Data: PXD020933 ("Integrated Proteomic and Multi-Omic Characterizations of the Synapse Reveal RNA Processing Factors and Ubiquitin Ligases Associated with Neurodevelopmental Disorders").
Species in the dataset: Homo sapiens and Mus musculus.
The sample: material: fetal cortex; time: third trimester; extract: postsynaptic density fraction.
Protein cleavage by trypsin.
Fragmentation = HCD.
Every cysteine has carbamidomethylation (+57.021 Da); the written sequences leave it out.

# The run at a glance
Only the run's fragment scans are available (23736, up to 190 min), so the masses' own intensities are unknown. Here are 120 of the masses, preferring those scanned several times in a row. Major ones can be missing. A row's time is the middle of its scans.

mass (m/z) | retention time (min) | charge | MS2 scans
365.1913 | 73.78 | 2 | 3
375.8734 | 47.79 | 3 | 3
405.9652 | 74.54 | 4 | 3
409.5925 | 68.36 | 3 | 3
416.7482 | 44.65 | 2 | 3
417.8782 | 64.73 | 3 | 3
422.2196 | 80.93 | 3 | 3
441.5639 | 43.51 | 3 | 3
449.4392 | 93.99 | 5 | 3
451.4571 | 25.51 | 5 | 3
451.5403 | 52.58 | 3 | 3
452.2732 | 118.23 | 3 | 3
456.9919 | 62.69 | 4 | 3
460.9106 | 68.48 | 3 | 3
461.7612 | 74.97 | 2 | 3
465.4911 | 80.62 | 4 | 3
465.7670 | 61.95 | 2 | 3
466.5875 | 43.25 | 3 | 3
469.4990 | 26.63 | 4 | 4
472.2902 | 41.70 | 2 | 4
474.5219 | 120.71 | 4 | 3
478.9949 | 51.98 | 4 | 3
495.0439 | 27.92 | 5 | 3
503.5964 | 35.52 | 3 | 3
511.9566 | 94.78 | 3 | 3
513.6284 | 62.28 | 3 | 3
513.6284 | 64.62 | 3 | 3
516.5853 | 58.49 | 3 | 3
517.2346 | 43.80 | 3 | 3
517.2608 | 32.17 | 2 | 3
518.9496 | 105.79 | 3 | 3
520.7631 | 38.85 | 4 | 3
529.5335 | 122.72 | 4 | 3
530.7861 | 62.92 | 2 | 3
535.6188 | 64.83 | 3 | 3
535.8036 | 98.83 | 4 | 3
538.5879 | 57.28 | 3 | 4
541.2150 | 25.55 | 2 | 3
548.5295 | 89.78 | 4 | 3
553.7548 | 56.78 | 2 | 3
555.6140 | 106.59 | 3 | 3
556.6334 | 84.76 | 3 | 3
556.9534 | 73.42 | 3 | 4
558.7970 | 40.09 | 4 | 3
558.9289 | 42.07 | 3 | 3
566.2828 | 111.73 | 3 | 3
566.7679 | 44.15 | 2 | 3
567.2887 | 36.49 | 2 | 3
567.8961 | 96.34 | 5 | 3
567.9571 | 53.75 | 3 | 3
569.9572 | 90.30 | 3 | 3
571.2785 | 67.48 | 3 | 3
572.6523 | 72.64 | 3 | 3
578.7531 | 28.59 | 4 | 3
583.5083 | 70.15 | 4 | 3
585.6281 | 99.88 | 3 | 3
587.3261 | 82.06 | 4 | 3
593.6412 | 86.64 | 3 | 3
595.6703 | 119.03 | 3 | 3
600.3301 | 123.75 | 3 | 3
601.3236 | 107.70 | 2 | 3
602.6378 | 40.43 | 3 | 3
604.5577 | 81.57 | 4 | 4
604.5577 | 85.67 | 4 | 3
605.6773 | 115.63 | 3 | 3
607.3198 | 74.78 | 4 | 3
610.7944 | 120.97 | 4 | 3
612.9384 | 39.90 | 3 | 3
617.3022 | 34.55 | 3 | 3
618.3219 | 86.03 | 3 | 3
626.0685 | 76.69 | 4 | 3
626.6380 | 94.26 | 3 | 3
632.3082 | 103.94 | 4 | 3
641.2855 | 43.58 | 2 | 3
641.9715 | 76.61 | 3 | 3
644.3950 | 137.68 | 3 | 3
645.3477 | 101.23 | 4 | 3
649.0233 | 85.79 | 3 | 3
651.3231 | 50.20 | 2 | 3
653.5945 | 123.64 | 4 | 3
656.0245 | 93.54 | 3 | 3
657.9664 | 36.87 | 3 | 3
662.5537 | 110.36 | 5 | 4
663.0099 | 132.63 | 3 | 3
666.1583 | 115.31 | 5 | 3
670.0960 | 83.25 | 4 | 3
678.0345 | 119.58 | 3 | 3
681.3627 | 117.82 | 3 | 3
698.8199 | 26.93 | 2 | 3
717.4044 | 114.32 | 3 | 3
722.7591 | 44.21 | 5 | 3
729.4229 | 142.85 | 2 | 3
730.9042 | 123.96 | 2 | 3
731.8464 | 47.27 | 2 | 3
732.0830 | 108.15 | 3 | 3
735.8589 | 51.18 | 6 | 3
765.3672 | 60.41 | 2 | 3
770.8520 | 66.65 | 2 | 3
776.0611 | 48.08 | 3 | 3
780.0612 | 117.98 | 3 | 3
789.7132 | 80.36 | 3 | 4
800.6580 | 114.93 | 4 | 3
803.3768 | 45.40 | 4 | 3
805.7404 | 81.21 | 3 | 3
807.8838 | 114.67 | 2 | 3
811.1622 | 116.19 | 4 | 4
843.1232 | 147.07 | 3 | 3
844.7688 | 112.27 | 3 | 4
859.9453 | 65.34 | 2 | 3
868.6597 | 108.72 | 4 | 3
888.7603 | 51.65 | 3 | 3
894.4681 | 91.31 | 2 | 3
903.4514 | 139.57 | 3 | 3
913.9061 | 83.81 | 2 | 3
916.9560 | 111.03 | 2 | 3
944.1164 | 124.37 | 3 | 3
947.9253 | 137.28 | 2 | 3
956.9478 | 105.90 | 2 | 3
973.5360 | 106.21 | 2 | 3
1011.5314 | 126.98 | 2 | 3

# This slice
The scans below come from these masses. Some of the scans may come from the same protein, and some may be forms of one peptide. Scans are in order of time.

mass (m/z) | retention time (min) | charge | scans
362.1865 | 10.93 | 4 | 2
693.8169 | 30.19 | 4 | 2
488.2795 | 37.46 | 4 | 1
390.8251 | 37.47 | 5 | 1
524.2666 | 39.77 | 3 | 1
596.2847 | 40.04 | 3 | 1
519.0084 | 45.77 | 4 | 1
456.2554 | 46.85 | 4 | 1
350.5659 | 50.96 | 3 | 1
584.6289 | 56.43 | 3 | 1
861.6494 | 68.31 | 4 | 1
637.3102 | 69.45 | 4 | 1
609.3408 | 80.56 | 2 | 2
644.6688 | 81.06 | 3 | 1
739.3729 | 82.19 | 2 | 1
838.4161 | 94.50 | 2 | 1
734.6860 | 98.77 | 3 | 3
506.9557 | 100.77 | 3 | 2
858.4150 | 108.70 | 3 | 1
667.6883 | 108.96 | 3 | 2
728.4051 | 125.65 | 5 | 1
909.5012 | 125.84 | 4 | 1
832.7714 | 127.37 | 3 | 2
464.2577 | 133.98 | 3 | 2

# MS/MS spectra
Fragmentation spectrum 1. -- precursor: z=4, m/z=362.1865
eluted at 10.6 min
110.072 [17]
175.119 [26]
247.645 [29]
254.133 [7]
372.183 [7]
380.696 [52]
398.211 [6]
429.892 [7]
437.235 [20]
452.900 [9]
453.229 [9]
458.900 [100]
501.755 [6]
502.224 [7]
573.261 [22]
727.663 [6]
Plausible peptides:
- ASREEIHEYRR - 99%
Peaks accounted for: [(110.072, "imm. H"), (175.119, "y(1)"), (247.645, "y(3)^2+"), (254.133, "y(5)^3+"), (372.183, "y(5)-NH3^2+"), (380.696, "y(5)^2+"), (429.892, "y(9)^3+"), (437.235, "y(6)^2+"), (458.900, "y(10)^3+"), (501.755, "y(7)^2+"), (502.224, "int(SREE)"), (573.261, "b(5)")]

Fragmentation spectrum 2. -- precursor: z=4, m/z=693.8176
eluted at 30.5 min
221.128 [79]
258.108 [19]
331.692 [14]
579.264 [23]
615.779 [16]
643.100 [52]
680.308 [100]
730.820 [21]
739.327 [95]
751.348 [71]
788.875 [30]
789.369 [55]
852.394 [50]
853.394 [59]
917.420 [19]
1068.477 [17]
Plausible peptides:
- TFGSSAHKTQTDSEVQESTATSDETK - 90%
Peaks accounted for: [(221.128, "a(2)"), (258.108, "int(QE)"), (579.264, "y(5)"), (680.308, "y(6)"), (730.820, "b(14)-NH3^2+"), (739.327, "b(14)^2+"), (751.348, "y(7)"), (788.875, "b(15)^2+"), (852.394, "y(8)"), (917.420, "b(17)^2+"), (1068.477, "y(10)")]

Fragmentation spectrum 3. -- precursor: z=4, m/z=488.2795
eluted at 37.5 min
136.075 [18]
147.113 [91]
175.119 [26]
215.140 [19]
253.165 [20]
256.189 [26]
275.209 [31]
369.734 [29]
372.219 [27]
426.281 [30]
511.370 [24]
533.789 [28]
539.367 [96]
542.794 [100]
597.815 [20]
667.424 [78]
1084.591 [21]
Plausible peptides:
- IRVGLQAQPM[Oxidation]HSELVKK - 90%
Peaks accounted for: [(147.113, "y(1)"), (253.165, "b(2)-NH3"), (275.209, "y(2)"), (369.734, "b(7)^2+"), (426.281, "b(4)"), (511.370, "a(5)"), (533.789, "y(9)-H2O^2+"), (539.367, "b(5)"), (542.794, "y(9)^2+"), (597.815, "y(10)-H2O^2+"), (667.424, "b(6)"), (1084.591, "y(9)")]

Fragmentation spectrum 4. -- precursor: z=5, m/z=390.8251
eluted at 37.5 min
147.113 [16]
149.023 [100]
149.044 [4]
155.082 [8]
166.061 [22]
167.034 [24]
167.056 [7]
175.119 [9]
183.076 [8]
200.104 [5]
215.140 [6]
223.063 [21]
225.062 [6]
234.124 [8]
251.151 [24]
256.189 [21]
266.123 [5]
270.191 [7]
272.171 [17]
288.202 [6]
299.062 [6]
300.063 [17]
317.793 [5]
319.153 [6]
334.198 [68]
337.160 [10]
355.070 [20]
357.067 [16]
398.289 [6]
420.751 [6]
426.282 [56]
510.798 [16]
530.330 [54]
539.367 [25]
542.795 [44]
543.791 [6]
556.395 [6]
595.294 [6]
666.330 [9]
Same neutral mass as scan 3, at another charge and at about the same time. Shared peaks include that scan's b(4), b(5), y(1) and y(9)^2+.
Plausible peptides:
- IRVGLQAQPM[Oxidation]HSELVKK - 90%
Peaks accounted for: [(147.113, "y(1)"), (270.191, "b(2)"), (398.289, "a(4)"), (420.751, "y(7)^2+"), (426.282, "b(4)"), (510.798, "y(9)-CH4SO^2+"), (539.367, "b(5)"), (542.795, "y(9)^2+")]

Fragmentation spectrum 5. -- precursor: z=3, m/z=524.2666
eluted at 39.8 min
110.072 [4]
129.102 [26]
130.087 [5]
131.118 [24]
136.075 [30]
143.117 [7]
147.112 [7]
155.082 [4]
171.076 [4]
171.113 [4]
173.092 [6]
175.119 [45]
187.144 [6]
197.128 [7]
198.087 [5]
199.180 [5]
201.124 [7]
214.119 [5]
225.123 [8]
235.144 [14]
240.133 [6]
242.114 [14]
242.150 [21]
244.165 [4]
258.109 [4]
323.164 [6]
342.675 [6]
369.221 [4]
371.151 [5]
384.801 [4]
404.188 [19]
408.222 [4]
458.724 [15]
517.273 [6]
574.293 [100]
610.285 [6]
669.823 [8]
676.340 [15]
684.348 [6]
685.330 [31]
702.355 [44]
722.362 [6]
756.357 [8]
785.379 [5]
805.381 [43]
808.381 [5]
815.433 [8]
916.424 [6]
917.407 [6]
Plausible peptides:
- [Delta:H(2)C(2)]-TNEKEQLQGLNDR - 85%
- something unlisted - 15%
Peaks accounted for: [(143.117, "int(GL-CO)"), (171.113, "int(GL)"), (175.119, "y(1)"), (214.119, "a(2)"), (242.114, "b(2)"), (242.150, "int(QL)"), (258.109, "int(EQ)"), (342.675, "y(6)-H2O^2+"), (371.151, "b(3)"), (404.188, "y(3)"), (408.222, "y(7)^2+"), (517.273, "y(4)"), (574.293, "y(5)"), (610.285, "b(5)-H2O"), (684.348, "y(6)-H2O"), (685.330, "y(6)-NH3"), (702.355, "y(6)"), (722.362, "y(12)^2+"), (756.357, "b(6)"), (815.433, "y(7)")]

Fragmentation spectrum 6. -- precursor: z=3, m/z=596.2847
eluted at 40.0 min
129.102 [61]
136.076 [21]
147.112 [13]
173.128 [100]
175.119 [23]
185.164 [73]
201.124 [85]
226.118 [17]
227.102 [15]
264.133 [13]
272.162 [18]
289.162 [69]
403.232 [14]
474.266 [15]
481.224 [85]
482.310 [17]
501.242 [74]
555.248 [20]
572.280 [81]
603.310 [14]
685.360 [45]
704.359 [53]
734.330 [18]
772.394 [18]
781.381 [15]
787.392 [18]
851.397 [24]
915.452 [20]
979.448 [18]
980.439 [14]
Plausible peptides:
- TVAPQGQDM[Oxidation]ASIAPDNR - 99%
Peaks accounted for: [(173.128, "a(2)"), (175.119, "y(1)"), (201.124, "b(2)"), (226.118, "int(PQ)"), (272.162, "b(3)"), (289.162, "y(2)"), (501.242, "y(4)"), (555.248, "y(5)-NH3"), (572.280, "y(5)"), (685.360, "y(6)"), (772.394, "y(7)")]

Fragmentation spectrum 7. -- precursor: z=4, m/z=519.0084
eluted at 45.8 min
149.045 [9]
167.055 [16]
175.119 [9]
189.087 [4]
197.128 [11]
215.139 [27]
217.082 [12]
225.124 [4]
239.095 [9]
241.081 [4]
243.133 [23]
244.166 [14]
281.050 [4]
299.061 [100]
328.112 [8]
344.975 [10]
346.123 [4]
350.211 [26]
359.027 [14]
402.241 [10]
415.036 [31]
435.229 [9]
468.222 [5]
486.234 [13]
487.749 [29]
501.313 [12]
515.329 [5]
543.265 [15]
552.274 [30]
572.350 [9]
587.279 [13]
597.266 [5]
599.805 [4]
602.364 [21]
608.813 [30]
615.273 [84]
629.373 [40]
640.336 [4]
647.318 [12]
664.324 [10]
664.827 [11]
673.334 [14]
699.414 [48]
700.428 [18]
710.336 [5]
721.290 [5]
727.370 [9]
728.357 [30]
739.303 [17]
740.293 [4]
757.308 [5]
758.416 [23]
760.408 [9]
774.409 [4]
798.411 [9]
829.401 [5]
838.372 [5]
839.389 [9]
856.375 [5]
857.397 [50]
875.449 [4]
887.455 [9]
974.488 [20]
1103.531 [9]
Plausible peptides:
- ERAEELELESEEGATRPK - 99%
Peaks accounted for: [(189.087, "int(ES-CO)"), (215.139, "int(EL-CO)"), (217.082, "int(ES)"), (225.124, "int(EL-H2O)"), (243.133, "int(EL)"), (244.166, "y(2)"), (328.112, "int(ESE-H2O)"), (346.123, "int(ESE)"), (435.229, "y(8)-H2O^2+"), (468.222, "b(4)-H2O"), (486.234, "b(4)"), (487.749, "y(9)^2+"), (501.313, "y(4)"), (543.265, "y(10)-H2O^2+"), (552.274, "y(10)^2+"), (572.350, "y(5)"), (587.279, "a(5)"), (597.266, "b(5)-H2O"), (599.805, "y(11)-H2O^2+"), (608.813, "y(11)^2+"), (615.273, "b(5)"), (629.373, "y(6)"), (664.324, "y(12)-H2O^2+"), (664.827, "y(12)-NH3^2+"), (673.334, "y(12)^2+"), (728.357, "b(6)"), (758.416, "y(7)"), (829.401, "a(7)"), (839.389, "b(7)-H2O"), (857.397, "b(7)"), (887.455, "y(8)"), (974.488, "y(9)"), (1103.531, "y(10)")]
Likely co-fragmented peptide: RPISADSAIMNPASK (3+), giving b(6) 640.336, y(6) 647.318, b(7) 727.370, b(8) 798.411

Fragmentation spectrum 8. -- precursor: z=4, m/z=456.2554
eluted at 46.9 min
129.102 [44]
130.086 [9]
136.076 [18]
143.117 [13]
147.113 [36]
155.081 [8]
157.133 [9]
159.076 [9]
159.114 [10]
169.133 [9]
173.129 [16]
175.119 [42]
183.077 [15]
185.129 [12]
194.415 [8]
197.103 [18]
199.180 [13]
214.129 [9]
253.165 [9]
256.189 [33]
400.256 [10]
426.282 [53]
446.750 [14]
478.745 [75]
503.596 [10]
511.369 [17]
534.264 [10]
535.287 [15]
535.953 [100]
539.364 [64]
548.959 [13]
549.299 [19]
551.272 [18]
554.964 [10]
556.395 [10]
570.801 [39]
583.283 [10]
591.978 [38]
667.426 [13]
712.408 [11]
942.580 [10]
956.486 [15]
Compared with scan 3, the neutral mass is about 128.10 Da lighter. Recurring here: scan 3's b(4), b(5), b(6) and y(1). Shifted by that mass, divided by the ion's charge: that scan's y(9) to 956.486 (y(8) here), y(9)^2+ to 478.745 (y(8)^2+ here).
Plausible peptides:
- IRVGLQAQPM[Oxidation]HSELVK - 90%
Peaks accounted for: [(129.102, "y(1)-H2O"), (130.086, "y(1)-NH3"), (147.113, "y(1)"), (253.165, "b(2)-NH3"), (426.282, "b(4)"), (446.750, "y(8)-CH4SO^2+"), (478.745, "y(8)^2+"), (511.369, "a(5)"), (534.264, "y(9)-NH3^2+"), (539.364, "b(5)"), (667.426, "b(6)"), (712.408, "y(6)"), (956.486, "y(8)")]

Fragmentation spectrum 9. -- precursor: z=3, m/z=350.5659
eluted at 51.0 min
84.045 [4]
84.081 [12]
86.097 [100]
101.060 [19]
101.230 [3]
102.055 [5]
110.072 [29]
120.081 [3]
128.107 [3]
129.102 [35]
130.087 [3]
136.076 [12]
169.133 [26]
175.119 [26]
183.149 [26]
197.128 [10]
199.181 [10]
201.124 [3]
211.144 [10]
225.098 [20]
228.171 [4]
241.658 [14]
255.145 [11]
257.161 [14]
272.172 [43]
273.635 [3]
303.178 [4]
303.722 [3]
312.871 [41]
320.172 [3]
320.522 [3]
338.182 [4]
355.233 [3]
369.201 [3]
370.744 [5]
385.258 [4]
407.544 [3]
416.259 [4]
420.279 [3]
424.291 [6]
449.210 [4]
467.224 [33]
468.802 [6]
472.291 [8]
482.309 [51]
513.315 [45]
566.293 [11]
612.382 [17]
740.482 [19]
Plausible peptides:
- LPVKVPLQR - 99%
Peaks accounted for: [(84.045, "imm. Q-NH3"), (84.081, "imm. K-NH3"), (86.097, "imm. L/I"), (175.119, "y(1)"), (183.149, "a(2)"), (211.144, "b(2)"), (257.161, "y(4)^2+"), (303.178, "y(2)"), (312.871, "y(8)^3+"), (370.744, "y(6)^2+"), (416.259, "y(3)"), (420.279, "y(7)^2+"), (424.291, "int(PVKV)"), (468.802, "y(8)^2+"), (513.315, "y(4)"), (612.382, "y(5)"), (740.482, "y(6)")]

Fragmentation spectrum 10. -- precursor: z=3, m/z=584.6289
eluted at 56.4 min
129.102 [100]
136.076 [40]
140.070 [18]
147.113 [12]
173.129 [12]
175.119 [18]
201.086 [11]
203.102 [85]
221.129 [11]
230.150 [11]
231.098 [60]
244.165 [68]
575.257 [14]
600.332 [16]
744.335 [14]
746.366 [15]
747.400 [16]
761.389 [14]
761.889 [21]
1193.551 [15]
Plausible peptides:
- TEVTKTDETFENLPK - 90%
Peaks accounted for: [(129.102, "y(1)-H2O"), (147.113, "y(1)"), (203.102, "a(2)"), (230.150, "int(TK)"), (231.098, "b(2)"), (244.165, "y(2)"), (600.332, "y(5)"), (747.400, "y(6)"), (761.389, "y(13)^2+"), (761.889, "y(13)^2+ 13C")]

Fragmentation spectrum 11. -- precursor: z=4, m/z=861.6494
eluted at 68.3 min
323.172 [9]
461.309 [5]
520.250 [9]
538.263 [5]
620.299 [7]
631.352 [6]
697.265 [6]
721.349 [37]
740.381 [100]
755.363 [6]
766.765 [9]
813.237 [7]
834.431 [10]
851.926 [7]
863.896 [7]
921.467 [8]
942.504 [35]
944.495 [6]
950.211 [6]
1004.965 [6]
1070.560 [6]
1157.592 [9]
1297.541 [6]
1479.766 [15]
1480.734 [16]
Plausible peptides:
- TEVTKTDETFENLPKDCPSQDSSITTQTDR - 60%
- something unlisted - 40%
Peaks accounted for: [(620.299, "y(5)"), (721.349, "y(6)"), (834.431, "y(7)"), (921.467, "y(8)"), (1004.965, "b(17)^2+")]

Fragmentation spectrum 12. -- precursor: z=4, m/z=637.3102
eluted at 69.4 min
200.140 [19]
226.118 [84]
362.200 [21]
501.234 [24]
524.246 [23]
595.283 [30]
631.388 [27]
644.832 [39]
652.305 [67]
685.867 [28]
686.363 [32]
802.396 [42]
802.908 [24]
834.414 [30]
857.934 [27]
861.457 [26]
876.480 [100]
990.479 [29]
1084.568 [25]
Plausible peptides:
- HSAEVAGYQDSIGQLEN[Deamidated]DLRNTK - 80%
- HSAEVAGYQDSIGQLENDLRN[Deamidated]TK - 5%
- something unlisted - 15%
The fragments leave the site open.
Peaks accounted for (top candidate): [(362.200, "y(3)"), (524.246, "b(5)"), (595.283, "b(6)"), (631.388, "y(5)"), (644.832, "y(11)^2+"), (652.305, "b(7)"), (802.396, "y(14)^2+"), (861.457, "y(7)"), (990.479, "y(8)")]

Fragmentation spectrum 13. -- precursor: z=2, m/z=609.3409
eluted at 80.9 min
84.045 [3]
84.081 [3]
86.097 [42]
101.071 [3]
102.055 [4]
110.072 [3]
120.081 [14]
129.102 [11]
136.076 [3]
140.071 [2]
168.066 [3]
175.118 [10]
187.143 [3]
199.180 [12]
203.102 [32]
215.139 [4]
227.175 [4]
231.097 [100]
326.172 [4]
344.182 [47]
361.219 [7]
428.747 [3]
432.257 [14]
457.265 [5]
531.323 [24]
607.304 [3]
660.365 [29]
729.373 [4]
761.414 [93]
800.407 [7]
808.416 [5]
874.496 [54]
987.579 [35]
Plausible peptides:
- TELLTEVASVR - 99%
Peaks accounted for: [(84.045, "imm. E-H2O"), (86.097, "imm. L/I"), (102.055, "imm. E"), (175.118, "y(1)"), (187.143, "int(LT-CO)"), (199.180, "int(LL-CO)"), (203.102, "a(2)"), (215.139, "int(LT)"), (227.175, "int(LL)"), (231.097, "b(2)"), (326.172, "b(3)-H2O"), (344.182, "b(3)"), (361.219, "y(3)"), (428.747, "y(8)-H2O^2+"), (432.257, "y(4)"), (457.265, "b(4)"), (531.323, "y(5)"), (660.365, "y(6)"), (761.414, "y(7)"), (874.496, "y(8)"), (987.579, "y(9)")]

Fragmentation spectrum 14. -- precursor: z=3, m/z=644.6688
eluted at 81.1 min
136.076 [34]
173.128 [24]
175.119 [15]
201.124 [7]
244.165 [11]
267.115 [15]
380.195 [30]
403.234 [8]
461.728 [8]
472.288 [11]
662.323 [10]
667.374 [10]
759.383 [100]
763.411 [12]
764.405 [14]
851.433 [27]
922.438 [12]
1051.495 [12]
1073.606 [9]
Plausible peptides:
- QKAPLEITEYPCVEVR - 90%
Peaks accounted for: [(136.076, "imm. Y"), (175.119, "y(1)"), (380.195, "y(6)^2+"), (403.234, "y(3)"), (461.728, "y(7)^2+"), (662.323, "y(5)"), (667.374, "b(6)"), (759.383, "y(6)"), (922.438, "y(7)"), (1051.495, "y(8)")]

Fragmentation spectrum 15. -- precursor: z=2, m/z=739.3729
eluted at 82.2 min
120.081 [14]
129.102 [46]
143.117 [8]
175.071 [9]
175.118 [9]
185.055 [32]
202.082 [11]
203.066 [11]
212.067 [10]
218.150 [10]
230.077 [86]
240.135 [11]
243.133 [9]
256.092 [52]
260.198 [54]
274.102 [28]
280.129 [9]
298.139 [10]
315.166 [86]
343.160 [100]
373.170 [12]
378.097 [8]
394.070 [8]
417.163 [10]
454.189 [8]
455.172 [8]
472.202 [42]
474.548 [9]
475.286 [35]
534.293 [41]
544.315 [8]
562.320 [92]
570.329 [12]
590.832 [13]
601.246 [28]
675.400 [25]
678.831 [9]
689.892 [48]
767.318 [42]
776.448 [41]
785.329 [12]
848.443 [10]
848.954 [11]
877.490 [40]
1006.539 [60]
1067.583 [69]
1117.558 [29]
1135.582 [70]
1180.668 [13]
Plausible peptides:
- [Formyl]-SNIEETTISSQKI - 80%
- S[Formyl]NIEETTISSQKI - 10%
The fragments leave the site open.
Peaks accounted for (top candidate): [(175.071, "int(SS)"), (202.082, "a(2)"), (212.067, "b(2)-H2O"), (230.077, "b(2)"), (243.133, "int(IE)"), (260.198, "y(2)"), (315.166, "a(3)"), (343.160, "b(3)"), (454.189, "b(4)-H2O"), (455.172, "b(4)-NH3"), (472.202, "b(4)"), (475.286, "y(4)"), (544.315, "y(5)-H2O"), (562.320, "y(5)"), (601.246, "b(5)"), (675.400, "y(6)"), (776.448, "y(7)"), (785.329, "b(7)-H2O"), (877.490, "y(8)"), (1006.539, "y(9)"), (1117.558, "y(10)-H2O"), (1135.582, "y(10)")]

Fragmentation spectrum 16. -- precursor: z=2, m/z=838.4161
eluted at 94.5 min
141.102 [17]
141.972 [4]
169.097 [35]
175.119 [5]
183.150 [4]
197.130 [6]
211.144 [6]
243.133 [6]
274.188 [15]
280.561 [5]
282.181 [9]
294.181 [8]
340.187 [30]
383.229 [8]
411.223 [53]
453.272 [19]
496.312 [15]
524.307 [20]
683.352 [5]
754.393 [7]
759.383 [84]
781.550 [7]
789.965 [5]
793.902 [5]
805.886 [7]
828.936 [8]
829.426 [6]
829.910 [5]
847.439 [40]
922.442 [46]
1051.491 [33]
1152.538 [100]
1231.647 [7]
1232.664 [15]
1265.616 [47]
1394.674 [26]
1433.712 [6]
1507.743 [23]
Relative to scan 14, this peptide measures about 256.17 Da lighter. Shared peaks include that scan's y(1), y(6), y(7) and y(8).
Plausible peptides:
- APLEITEYPCVEVR - 90%
Peaks accounted for: [(141.102, "a(2)"), (169.097, "b(2)"), (175.119, "y(1)"), (183.150, "int(PL-CO)"), (211.144, "int(PL)"), (243.133, "int(LE)"), (274.188, "y(2)"), (282.181, "b(3)"), (340.187, "int(PLE)"), (383.229, "a(4)"), (411.223, "b(4)"), (453.272, "int(PLEI)"), (496.312, "a(5)"), (524.307, "b(5)"), (754.393, "b(7)"), (759.383, "y(6)"), (793.902, "y(13)-H2O^2+"), (829.910, "precursor-NH3^2+"), (922.442, "y(7)"), (1051.491, "y(8)"), (1152.538, "y(9)"), (1265.616, "y(10)"), (1394.674, "y(11)"), (1507.743, "y(12)")]

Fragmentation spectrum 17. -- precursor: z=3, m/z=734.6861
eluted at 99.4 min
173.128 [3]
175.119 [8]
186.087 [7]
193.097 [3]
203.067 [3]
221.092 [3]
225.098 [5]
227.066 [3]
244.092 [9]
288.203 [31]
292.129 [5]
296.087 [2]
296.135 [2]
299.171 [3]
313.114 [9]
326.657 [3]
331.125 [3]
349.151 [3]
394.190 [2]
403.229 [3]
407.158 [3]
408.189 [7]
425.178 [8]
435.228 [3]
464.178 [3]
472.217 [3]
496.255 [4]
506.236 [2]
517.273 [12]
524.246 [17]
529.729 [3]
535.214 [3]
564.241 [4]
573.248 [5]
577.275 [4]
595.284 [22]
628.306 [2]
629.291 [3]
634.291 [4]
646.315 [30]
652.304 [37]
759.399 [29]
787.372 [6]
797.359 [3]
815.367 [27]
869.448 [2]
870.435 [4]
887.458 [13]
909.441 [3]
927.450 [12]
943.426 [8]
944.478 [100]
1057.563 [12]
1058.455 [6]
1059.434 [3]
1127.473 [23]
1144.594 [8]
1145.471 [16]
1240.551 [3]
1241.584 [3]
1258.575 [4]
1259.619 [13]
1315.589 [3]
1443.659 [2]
Plausible peptides:
- HSAEVAGYQDSIGQLENDLR - 99%
Peaks accounted for: [(175.119, "y(1)"), (186.087, "int(GQ)"), (193.097, "int(GY-CO)"), (203.067, "int(DS)"), (221.092, "int(GY)"), (225.098, "b(2)"), (244.092, "int(QD)"), (288.203, "y(2)"), (292.129, "int(YQ)"), (296.135, "b(3)"), (299.171, "int(IGQ)"), (313.114, "int(QDS-H2O)"), (326.657, "b(7)^2+"), (331.125, "int(QDS)"), (349.151, "int(GYQ)"), (403.229, "y(3)"), (407.158, "int(YQD)"), (408.189, "b(8)^2+"), (425.178, "b(4)"), (435.228, "y(7)-H2O^2+"), (464.178, "int(GYQD)"), (472.217, "b(9)^2+"), (496.255, "a(5)"), (506.236, "b(5)-H2O"), (517.273, "y(4)"), (524.246, "b(5)"), (529.729, "b(10)^2+"), (564.241, "b(11)-H2O^2+"), (573.248, "b(11)^2+"), (577.275, "b(6)-H2O"), (595.284, "b(6)"), (628.306, "y(5)-H2O"), (629.291, "y(5)-NH3"), (634.291, "b(7)-H2O"), (646.315, "y(5)"), (652.304, "b(7)"), (759.399, "y(6)"), (787.372, "a(8)"), (797.359, "b(8)-H2O"), (815.367, "b(8)"), (869.448, "y(7)-H2O"), (870.435, "y(7)-NH3"), (887.458, "y(7)"), (927.450, "y(8)-NH3"), (943.426, "b(9)"), (944.478, "y(8)"), (1057.563, "y(9)"), (1058.455, "b(10)"), (1127.473, "b(11)-H2O"), (1144.594, "y(10)"), (1240.551, "b(12)-H2O"), (1258.575, "b(12)"), (1259.619, "y(11)"), (1315.589, "b(13)"), (1443.659, "b(14)")]

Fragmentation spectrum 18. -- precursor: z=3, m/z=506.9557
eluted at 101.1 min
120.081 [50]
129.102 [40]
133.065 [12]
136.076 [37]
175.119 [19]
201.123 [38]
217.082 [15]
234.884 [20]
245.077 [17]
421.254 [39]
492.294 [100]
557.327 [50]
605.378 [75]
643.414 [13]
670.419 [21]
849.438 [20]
Plausible peptides:
- KVESLLDELAFVR - 99%
Peaks accounted for: [(120.081, "imm. F"), (175.119, "y(1)"), (201.123, "int(SL)"), (217.082, "int(ES)"), (245.077, "int(DE)"), (421.254, "y(3)"), (492.294, "y(4)"), (557.327, "b(5)"), (605.378, "y(5)"), (670.419, "b(6)"), (849.438, "y(7)")]

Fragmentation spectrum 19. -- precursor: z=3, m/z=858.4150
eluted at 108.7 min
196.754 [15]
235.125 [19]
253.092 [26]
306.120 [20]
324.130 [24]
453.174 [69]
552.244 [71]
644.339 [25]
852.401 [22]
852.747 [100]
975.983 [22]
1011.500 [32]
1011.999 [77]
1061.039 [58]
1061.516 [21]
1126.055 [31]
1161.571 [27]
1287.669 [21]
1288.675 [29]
Plausible peptides:
- [Formyl]-HSAEVAGYQDSIGQLENDLRNTK - 35%
- something unlisted - 65%
Peaks accounted for: [(253.092, "b(2)"), (306.120, "b(3)-H2O"), (324.130, "b(3)"), (453.174, "b(4)"), (552.244, "b(5)"), (644.339, "y(11)^2+"), (852.747, "precursor-NH3^3+"), (975.983, "y(17)^2+"), (1011.500, "y(18)^2+"), (1061.039, "y(19)^2+"), (1287.669, "y(11)"), (1288.675, "y(11) 13C")]

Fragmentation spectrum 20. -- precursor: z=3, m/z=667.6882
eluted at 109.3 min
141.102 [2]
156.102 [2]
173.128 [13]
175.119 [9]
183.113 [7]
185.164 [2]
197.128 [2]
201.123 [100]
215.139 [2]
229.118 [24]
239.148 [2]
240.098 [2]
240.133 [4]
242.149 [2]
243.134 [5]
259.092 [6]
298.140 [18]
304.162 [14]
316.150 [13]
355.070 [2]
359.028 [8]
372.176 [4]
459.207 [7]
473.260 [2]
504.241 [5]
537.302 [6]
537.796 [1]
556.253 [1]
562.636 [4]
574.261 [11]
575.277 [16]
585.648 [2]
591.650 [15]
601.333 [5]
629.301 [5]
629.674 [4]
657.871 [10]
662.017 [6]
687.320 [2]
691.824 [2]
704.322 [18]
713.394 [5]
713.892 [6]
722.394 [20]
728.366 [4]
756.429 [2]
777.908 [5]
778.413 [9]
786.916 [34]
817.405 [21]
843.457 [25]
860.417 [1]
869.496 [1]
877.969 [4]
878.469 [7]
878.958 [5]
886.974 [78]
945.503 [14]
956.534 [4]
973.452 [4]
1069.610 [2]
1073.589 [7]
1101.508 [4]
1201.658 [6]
Plausible peptides:
- DLSLEEIQKKLEAAEER - 99%
Peaks accounted for: [(175.119, "y(1)"), (201.123, "a(2)"), (215.139, "int(LE-CO)"), (229.118, "b(2)"), (242.149, "int(IQ)"), (243.134, "int(LE)"), (259.092, "int(EE)"), (298.140, "b(3)-H2O"), (304.162, "y(2)"), (316.150, "b(3)"), (372.176, "int(LEE)"), (459.207, "int(SLEE)"), (504.241, "y(4)"), (537.302, "y(9)^2+"), (562.636, "y(14)^3+"), (575.277, "y(5)"), (591.650, "y(15)^3+"), (601.333, "y(10)^2+"), (657.871, "y(11)^2+"), (662.017, "precursor-NH3^3+"), (687.320, "b(6)"), (704.322, "y(6)"), (713.394, "y(12)-H2O^2+"), (713.892, "b(12)^2+"), (722.394, "y(12)^2+"), (777.908, "y(13)-H2O^2+"), (778.413, "y(13)-H2O^2+ 13C"), (786.916, "y(13)^2+"), (817.405, "y(7)"), (843.457, "y(14)^2+"), (877.969, "y(15)-H2O^2+"), (878.469, "y(15)-H2O^2+ 13C"), (886.974, "y(15)^2+"), (945.503, "y(8)"), (1073.589, "y(9)"), (1201.658, "y(10)")]
Likely co-fragmented peptide: HSSVYPTQEELEAVQNMVSHTER (4+), giving b(5) 574.261, y(5) 629.301, y(6) 728.366, y(8) 973.452, y(9) 1101.508

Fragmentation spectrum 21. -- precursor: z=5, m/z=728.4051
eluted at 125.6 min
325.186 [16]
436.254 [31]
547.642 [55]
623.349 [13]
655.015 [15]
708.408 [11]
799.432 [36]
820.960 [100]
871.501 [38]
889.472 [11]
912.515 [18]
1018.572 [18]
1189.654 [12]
Plausible peptides:
- IKQDSNLIGPEGGVLSSTVVPQVQAVFPEGALTKR via the M+3 peak - 60%
- something unlisted - 40%
Peaks accounted for: [(325.186, "int(VPQ)"), (436.254, "y(8)^2+"), (547.642, "y(15)^3+"), (623.349, "int(PQVQAV)"), (708.408, "y(13)^2+"), (799.432, "b(7)"), (820.960, "y(15)^2+"), (871.501, "y(8)"), (912.515, "b(8)"), (1018.572, "y(9)")]

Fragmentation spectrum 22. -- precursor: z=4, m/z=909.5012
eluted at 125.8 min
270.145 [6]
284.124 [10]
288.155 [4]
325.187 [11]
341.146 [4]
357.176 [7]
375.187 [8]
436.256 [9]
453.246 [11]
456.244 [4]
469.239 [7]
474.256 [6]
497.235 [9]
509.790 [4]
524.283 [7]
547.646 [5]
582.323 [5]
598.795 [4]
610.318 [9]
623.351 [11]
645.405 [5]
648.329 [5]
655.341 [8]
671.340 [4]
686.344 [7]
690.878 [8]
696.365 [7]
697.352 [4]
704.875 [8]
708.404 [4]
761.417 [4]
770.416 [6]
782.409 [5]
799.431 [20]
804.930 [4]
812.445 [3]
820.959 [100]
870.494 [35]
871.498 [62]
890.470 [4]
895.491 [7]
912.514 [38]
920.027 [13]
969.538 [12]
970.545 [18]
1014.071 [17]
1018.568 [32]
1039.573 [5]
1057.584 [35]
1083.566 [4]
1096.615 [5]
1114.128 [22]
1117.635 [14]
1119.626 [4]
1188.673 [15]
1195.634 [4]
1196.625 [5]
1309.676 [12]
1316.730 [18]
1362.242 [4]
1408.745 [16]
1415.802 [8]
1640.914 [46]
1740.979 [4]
Plausible peptides:
- IKQDSNLIGPEGGVLSSTVVPQVQAVFPEGALTKR - 99%
Peaks accounted for: [(270.145, "int(LSS-H2O)"), (284.124, "int(GPE)"), (288.155, "int(LSS)"), (325.187, "int(VPQ)"), (341.146, "int(GPEG)"), (375.187, "int(SSTV)"), (436.256, "y(8)^2+"), (453.246, "int(PQVQ)"), (509.790, "y(9)^2+"), (524.283, "int(PQVQA)"), (547.646, "y(15)^3+"), (623.351, "int(PQVQAV)"), (645.405, "y(6)"), (655.341, "b(13)^2+"), (686.344, "b(6)"), (696.365, "b(14)-NH3^2+"), (704.875, "b(14)^2+"), (708.404, "y(13)^2+"), (761.417, "b(15)^2+"), (782.409, "b(7)-NH3"), (799.431, "b(7)"), (804.930, "b(16)^2+"), (812.445, "y(15)-NH3^2+"), (820.959, "y(15)^2+"), (870.494, "y(16)^2+"), (871.498, "y(8)"), (895.491, "b(8)-NH3"), (912.514, "b(8)"), (920.027, "y(17)^2+"), (969.538, "b(9)"), (970.545, "y(18)^2+"), (1014.071, "y(19)^2+"), (1018.568, "y(9)"), (1057.584, "y(20)^2+"), (1114.128, "y(21)^2+"), (1117.635, "y(10)"), (1188.673, "y(11)"), (1195.634, "b(11)"), (1309.676, "b(13)"), (1316.730, "y(12)"), (1362.242, "y(27)^2+"), (1408.745, "b(14)"), (1415.802, "y(13)"), (1640.914, "y(15)")]

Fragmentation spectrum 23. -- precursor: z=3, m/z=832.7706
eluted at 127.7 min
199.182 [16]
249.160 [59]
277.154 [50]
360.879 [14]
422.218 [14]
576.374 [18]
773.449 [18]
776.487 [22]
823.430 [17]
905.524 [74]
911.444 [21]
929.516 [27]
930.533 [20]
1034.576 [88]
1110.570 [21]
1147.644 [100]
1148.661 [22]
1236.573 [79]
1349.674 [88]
Plausible peptides:
- KTSQIGESFEEILEETVISTKK - 90%
Peaks accounted for: [(576.374, "y(5)"), (776.487, "y(7)"), (905.524, "y(8)"), (911.444, "b(16)^2+"), (1034.576, "y(9)"), (1147.644, "y(10)"), (1236.573, "b(11)"), (1349.674, "b(12)")]

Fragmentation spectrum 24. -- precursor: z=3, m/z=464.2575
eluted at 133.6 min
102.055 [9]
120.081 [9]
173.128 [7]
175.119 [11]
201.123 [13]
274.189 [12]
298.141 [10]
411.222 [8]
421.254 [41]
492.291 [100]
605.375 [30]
Compared with scan 18, this peptide measures about 128.09 Da lighter. Shared peaks include that scan's y(1), y(3), y(4) and y(5).
Plausible peptides:
- VESLLDELAFVR - 90%
Peaks accounted for: [(102.055, "imm. E"), (120.081, "imm. F"), (175.119, "y(1)"), (201.123, "a(2)"), (274.189, "y(2)"), (298.141, "b(3)-H2O"), (411.222, "b(4)-H2O"), (421.254, "y(3)"), (492.291, "y(4)"), (605.375, "y(5)")]

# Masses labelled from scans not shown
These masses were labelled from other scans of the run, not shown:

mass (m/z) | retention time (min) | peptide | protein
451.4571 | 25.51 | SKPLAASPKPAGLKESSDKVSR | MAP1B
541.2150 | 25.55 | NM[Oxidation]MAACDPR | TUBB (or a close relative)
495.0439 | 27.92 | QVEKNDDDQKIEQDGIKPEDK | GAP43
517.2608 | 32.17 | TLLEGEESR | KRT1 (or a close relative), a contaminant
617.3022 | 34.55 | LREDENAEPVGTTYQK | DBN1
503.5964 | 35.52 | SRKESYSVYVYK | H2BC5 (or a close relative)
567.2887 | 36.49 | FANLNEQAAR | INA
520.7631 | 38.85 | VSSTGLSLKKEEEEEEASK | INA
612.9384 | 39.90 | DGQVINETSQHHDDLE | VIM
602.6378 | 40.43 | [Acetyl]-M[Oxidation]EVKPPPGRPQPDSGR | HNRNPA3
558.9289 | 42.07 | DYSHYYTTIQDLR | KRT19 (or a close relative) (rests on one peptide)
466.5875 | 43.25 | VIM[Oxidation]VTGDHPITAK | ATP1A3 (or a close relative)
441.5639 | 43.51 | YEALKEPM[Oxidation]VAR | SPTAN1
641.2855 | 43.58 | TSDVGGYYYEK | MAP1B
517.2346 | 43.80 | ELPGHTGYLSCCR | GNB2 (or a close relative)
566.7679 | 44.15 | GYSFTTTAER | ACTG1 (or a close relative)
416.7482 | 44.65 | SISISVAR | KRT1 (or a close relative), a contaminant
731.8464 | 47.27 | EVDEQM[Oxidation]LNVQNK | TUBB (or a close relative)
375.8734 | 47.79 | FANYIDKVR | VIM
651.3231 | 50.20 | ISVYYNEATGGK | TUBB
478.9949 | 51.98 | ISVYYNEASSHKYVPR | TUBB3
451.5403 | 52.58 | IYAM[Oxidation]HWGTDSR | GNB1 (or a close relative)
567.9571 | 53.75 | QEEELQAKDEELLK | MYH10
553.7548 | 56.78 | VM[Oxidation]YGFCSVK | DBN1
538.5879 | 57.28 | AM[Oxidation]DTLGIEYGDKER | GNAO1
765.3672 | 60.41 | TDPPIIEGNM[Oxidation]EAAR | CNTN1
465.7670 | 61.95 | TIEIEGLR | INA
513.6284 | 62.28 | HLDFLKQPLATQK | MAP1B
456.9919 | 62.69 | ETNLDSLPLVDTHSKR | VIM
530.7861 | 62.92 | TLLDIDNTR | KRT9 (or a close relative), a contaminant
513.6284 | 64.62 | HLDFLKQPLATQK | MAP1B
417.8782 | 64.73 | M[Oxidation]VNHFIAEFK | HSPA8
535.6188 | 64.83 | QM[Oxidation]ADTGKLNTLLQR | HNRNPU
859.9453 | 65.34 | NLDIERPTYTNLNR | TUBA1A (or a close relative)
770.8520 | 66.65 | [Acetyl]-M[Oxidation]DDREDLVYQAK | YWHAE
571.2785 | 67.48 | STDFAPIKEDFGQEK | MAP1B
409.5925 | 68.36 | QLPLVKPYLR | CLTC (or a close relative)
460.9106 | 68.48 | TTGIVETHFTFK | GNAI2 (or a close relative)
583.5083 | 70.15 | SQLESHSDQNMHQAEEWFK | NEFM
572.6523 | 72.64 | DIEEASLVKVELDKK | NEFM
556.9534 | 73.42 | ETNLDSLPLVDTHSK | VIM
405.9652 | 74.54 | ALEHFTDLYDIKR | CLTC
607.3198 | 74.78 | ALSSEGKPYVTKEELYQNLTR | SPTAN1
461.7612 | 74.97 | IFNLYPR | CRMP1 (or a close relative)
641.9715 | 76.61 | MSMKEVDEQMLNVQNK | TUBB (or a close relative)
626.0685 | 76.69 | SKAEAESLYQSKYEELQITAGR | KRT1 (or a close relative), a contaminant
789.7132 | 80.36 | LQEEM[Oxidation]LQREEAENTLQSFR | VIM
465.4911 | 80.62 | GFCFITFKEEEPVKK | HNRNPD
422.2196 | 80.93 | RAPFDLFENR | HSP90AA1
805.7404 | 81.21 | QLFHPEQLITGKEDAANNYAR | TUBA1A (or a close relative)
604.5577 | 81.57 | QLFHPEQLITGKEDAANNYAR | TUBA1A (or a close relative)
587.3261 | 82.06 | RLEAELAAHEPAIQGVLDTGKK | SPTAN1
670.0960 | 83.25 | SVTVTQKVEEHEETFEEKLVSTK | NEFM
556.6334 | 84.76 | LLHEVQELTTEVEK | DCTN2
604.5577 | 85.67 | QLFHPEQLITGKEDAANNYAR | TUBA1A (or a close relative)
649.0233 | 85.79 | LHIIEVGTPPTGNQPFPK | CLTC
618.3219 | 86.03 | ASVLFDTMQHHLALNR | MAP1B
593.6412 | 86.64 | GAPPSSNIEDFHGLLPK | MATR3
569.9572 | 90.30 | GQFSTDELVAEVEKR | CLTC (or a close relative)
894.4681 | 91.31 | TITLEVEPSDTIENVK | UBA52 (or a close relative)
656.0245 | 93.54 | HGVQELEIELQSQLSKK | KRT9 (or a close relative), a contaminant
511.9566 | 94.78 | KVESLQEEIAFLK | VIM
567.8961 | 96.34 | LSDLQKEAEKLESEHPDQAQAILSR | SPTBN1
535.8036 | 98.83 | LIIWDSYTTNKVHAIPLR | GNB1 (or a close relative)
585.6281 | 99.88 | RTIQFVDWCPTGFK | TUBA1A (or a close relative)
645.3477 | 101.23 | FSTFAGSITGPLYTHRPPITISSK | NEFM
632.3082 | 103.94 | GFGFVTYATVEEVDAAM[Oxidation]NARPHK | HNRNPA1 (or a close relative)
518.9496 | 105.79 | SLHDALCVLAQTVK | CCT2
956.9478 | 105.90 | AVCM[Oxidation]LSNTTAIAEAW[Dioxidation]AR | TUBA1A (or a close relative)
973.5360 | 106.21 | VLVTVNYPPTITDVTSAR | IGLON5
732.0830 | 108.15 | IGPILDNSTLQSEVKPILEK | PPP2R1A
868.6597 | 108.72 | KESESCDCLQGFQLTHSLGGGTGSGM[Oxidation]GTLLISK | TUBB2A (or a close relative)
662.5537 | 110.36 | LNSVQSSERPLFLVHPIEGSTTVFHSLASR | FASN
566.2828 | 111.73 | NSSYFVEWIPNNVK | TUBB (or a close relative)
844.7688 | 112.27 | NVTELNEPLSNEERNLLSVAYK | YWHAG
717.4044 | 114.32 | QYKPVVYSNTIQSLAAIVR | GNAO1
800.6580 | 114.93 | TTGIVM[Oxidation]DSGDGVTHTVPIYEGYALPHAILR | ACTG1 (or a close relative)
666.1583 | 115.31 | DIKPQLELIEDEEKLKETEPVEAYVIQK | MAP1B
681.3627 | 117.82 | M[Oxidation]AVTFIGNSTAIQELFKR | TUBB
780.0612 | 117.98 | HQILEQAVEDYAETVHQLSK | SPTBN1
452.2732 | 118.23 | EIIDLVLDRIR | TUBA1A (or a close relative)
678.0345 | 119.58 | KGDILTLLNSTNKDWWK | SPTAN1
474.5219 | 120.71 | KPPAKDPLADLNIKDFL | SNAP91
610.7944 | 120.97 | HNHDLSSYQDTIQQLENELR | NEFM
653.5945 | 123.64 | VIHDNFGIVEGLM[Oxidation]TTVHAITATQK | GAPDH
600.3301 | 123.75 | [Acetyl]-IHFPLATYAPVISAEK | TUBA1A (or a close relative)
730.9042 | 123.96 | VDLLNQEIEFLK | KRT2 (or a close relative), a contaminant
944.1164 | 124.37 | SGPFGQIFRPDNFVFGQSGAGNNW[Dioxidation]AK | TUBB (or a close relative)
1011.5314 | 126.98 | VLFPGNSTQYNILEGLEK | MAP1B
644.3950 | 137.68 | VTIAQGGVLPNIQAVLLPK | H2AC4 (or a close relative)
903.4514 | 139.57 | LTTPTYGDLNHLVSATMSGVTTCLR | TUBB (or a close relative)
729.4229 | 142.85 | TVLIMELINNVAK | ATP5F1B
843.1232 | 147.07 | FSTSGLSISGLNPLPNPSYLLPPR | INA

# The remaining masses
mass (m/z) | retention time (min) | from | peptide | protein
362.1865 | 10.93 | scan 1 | ASREEIHEYRR | INA
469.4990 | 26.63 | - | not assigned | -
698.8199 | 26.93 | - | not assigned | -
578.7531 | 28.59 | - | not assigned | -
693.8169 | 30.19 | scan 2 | TFGSSAHKTQTDSEVQESTATSDETK | ANK2
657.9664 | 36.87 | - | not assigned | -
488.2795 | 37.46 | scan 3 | IRVGLQAQPM[Oxidation]HSELVKK | ANK2
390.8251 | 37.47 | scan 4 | IRVGLQAQPM[Oxidation]HSELVKK | ANK2
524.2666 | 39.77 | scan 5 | [Delta:H(2)C(2)]-TNEKEQLQGLNDR | INA
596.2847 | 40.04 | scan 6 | TVAPQGQDM[Oxidation]ASIAPDNR | ANK2
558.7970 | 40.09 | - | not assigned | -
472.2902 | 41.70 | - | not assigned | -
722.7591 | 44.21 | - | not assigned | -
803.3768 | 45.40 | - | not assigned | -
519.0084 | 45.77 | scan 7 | ERAEELELESEEGATRPK | ANK2
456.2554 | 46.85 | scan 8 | IRVGLQAQPM[Oxidation]HSELVK | ANK2
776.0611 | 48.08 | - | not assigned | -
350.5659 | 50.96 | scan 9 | LPVKVPLQR | ANK2
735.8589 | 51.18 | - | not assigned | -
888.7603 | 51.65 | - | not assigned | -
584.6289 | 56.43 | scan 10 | TEVTKTDETFENLPK | ANK2
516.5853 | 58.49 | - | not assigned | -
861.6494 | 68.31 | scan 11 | TEVTKTDETFENLPKDCPSQDSSITTQTDR (uncertain) | ANK2, if the peptide is right
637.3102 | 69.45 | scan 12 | HSAEVAGYQDSIGQLEN[Deamidated]DLRNTK (site uncertain) | INA
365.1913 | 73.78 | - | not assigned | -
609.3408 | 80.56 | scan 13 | TELLTEVASVR | ANK2
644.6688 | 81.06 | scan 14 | QKAPLEITEYPCVEVR | ANK2
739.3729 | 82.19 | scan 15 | [Formyl]-SNIEETTISSQKI (site uncertain) | INA
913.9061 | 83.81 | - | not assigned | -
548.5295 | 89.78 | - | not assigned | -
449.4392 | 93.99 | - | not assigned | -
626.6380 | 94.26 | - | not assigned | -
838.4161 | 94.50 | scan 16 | APLEITEYPCVEVR | ANK2
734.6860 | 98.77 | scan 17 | HSAEVAGYQDSIGQLENDLR | INA
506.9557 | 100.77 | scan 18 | KVESLLDELAFVR | INA
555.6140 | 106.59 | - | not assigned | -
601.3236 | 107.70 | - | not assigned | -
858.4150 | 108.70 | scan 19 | [Formyl]-HSAEVAGYQDSIGQLENDLRNTK (only a guess) | INA, if the peptide is right
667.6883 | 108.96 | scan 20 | DLSLEEIQKKLEAAEER | STMN1 (or a close relative)
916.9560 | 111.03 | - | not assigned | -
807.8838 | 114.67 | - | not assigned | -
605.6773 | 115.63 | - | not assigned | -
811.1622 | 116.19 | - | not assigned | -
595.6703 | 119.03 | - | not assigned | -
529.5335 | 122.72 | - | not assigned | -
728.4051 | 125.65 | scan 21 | IKQDSNLIGPEGGVLSSTVVPQVQAVFPEGALTKR via the M+3 peak (uncertain) | ANK2, if the peptide is right
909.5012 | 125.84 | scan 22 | IKQDSNLIGPEGGVLSSTVVPQVQAVFPEGALTKR | ANK2
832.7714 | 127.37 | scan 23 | KTSQIGESFEEILEETVISTKK | INA
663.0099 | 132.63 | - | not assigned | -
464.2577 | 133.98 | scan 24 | VESLLDELAFVR | INA
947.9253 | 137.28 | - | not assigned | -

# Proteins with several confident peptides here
- Scans 1, 5, 12, 15, 17, 18, 23 and 24: 8 peptides of Alpha-internexin (INA, Q16352). These scans cover residues 92-104, 216-228, 307-317, 347-369, 462-483 and 487-499 of its 499 residues. Scan 19 may belong here too.
- Scans 2, 3, 4, 6, 7, 8, 9, 10, 13, 14, 16 and 22: 11 peptides of Ankyrin-2 (ANK2, Q01484). These scans cover residues 1157-1208, 1605-1620, 2355-2380, 2496-2506, 2874-2888, 3348-3356, 3371-3387 and 3419-3436 of its 3957 residues. Scans 11 and 21 may belong here too.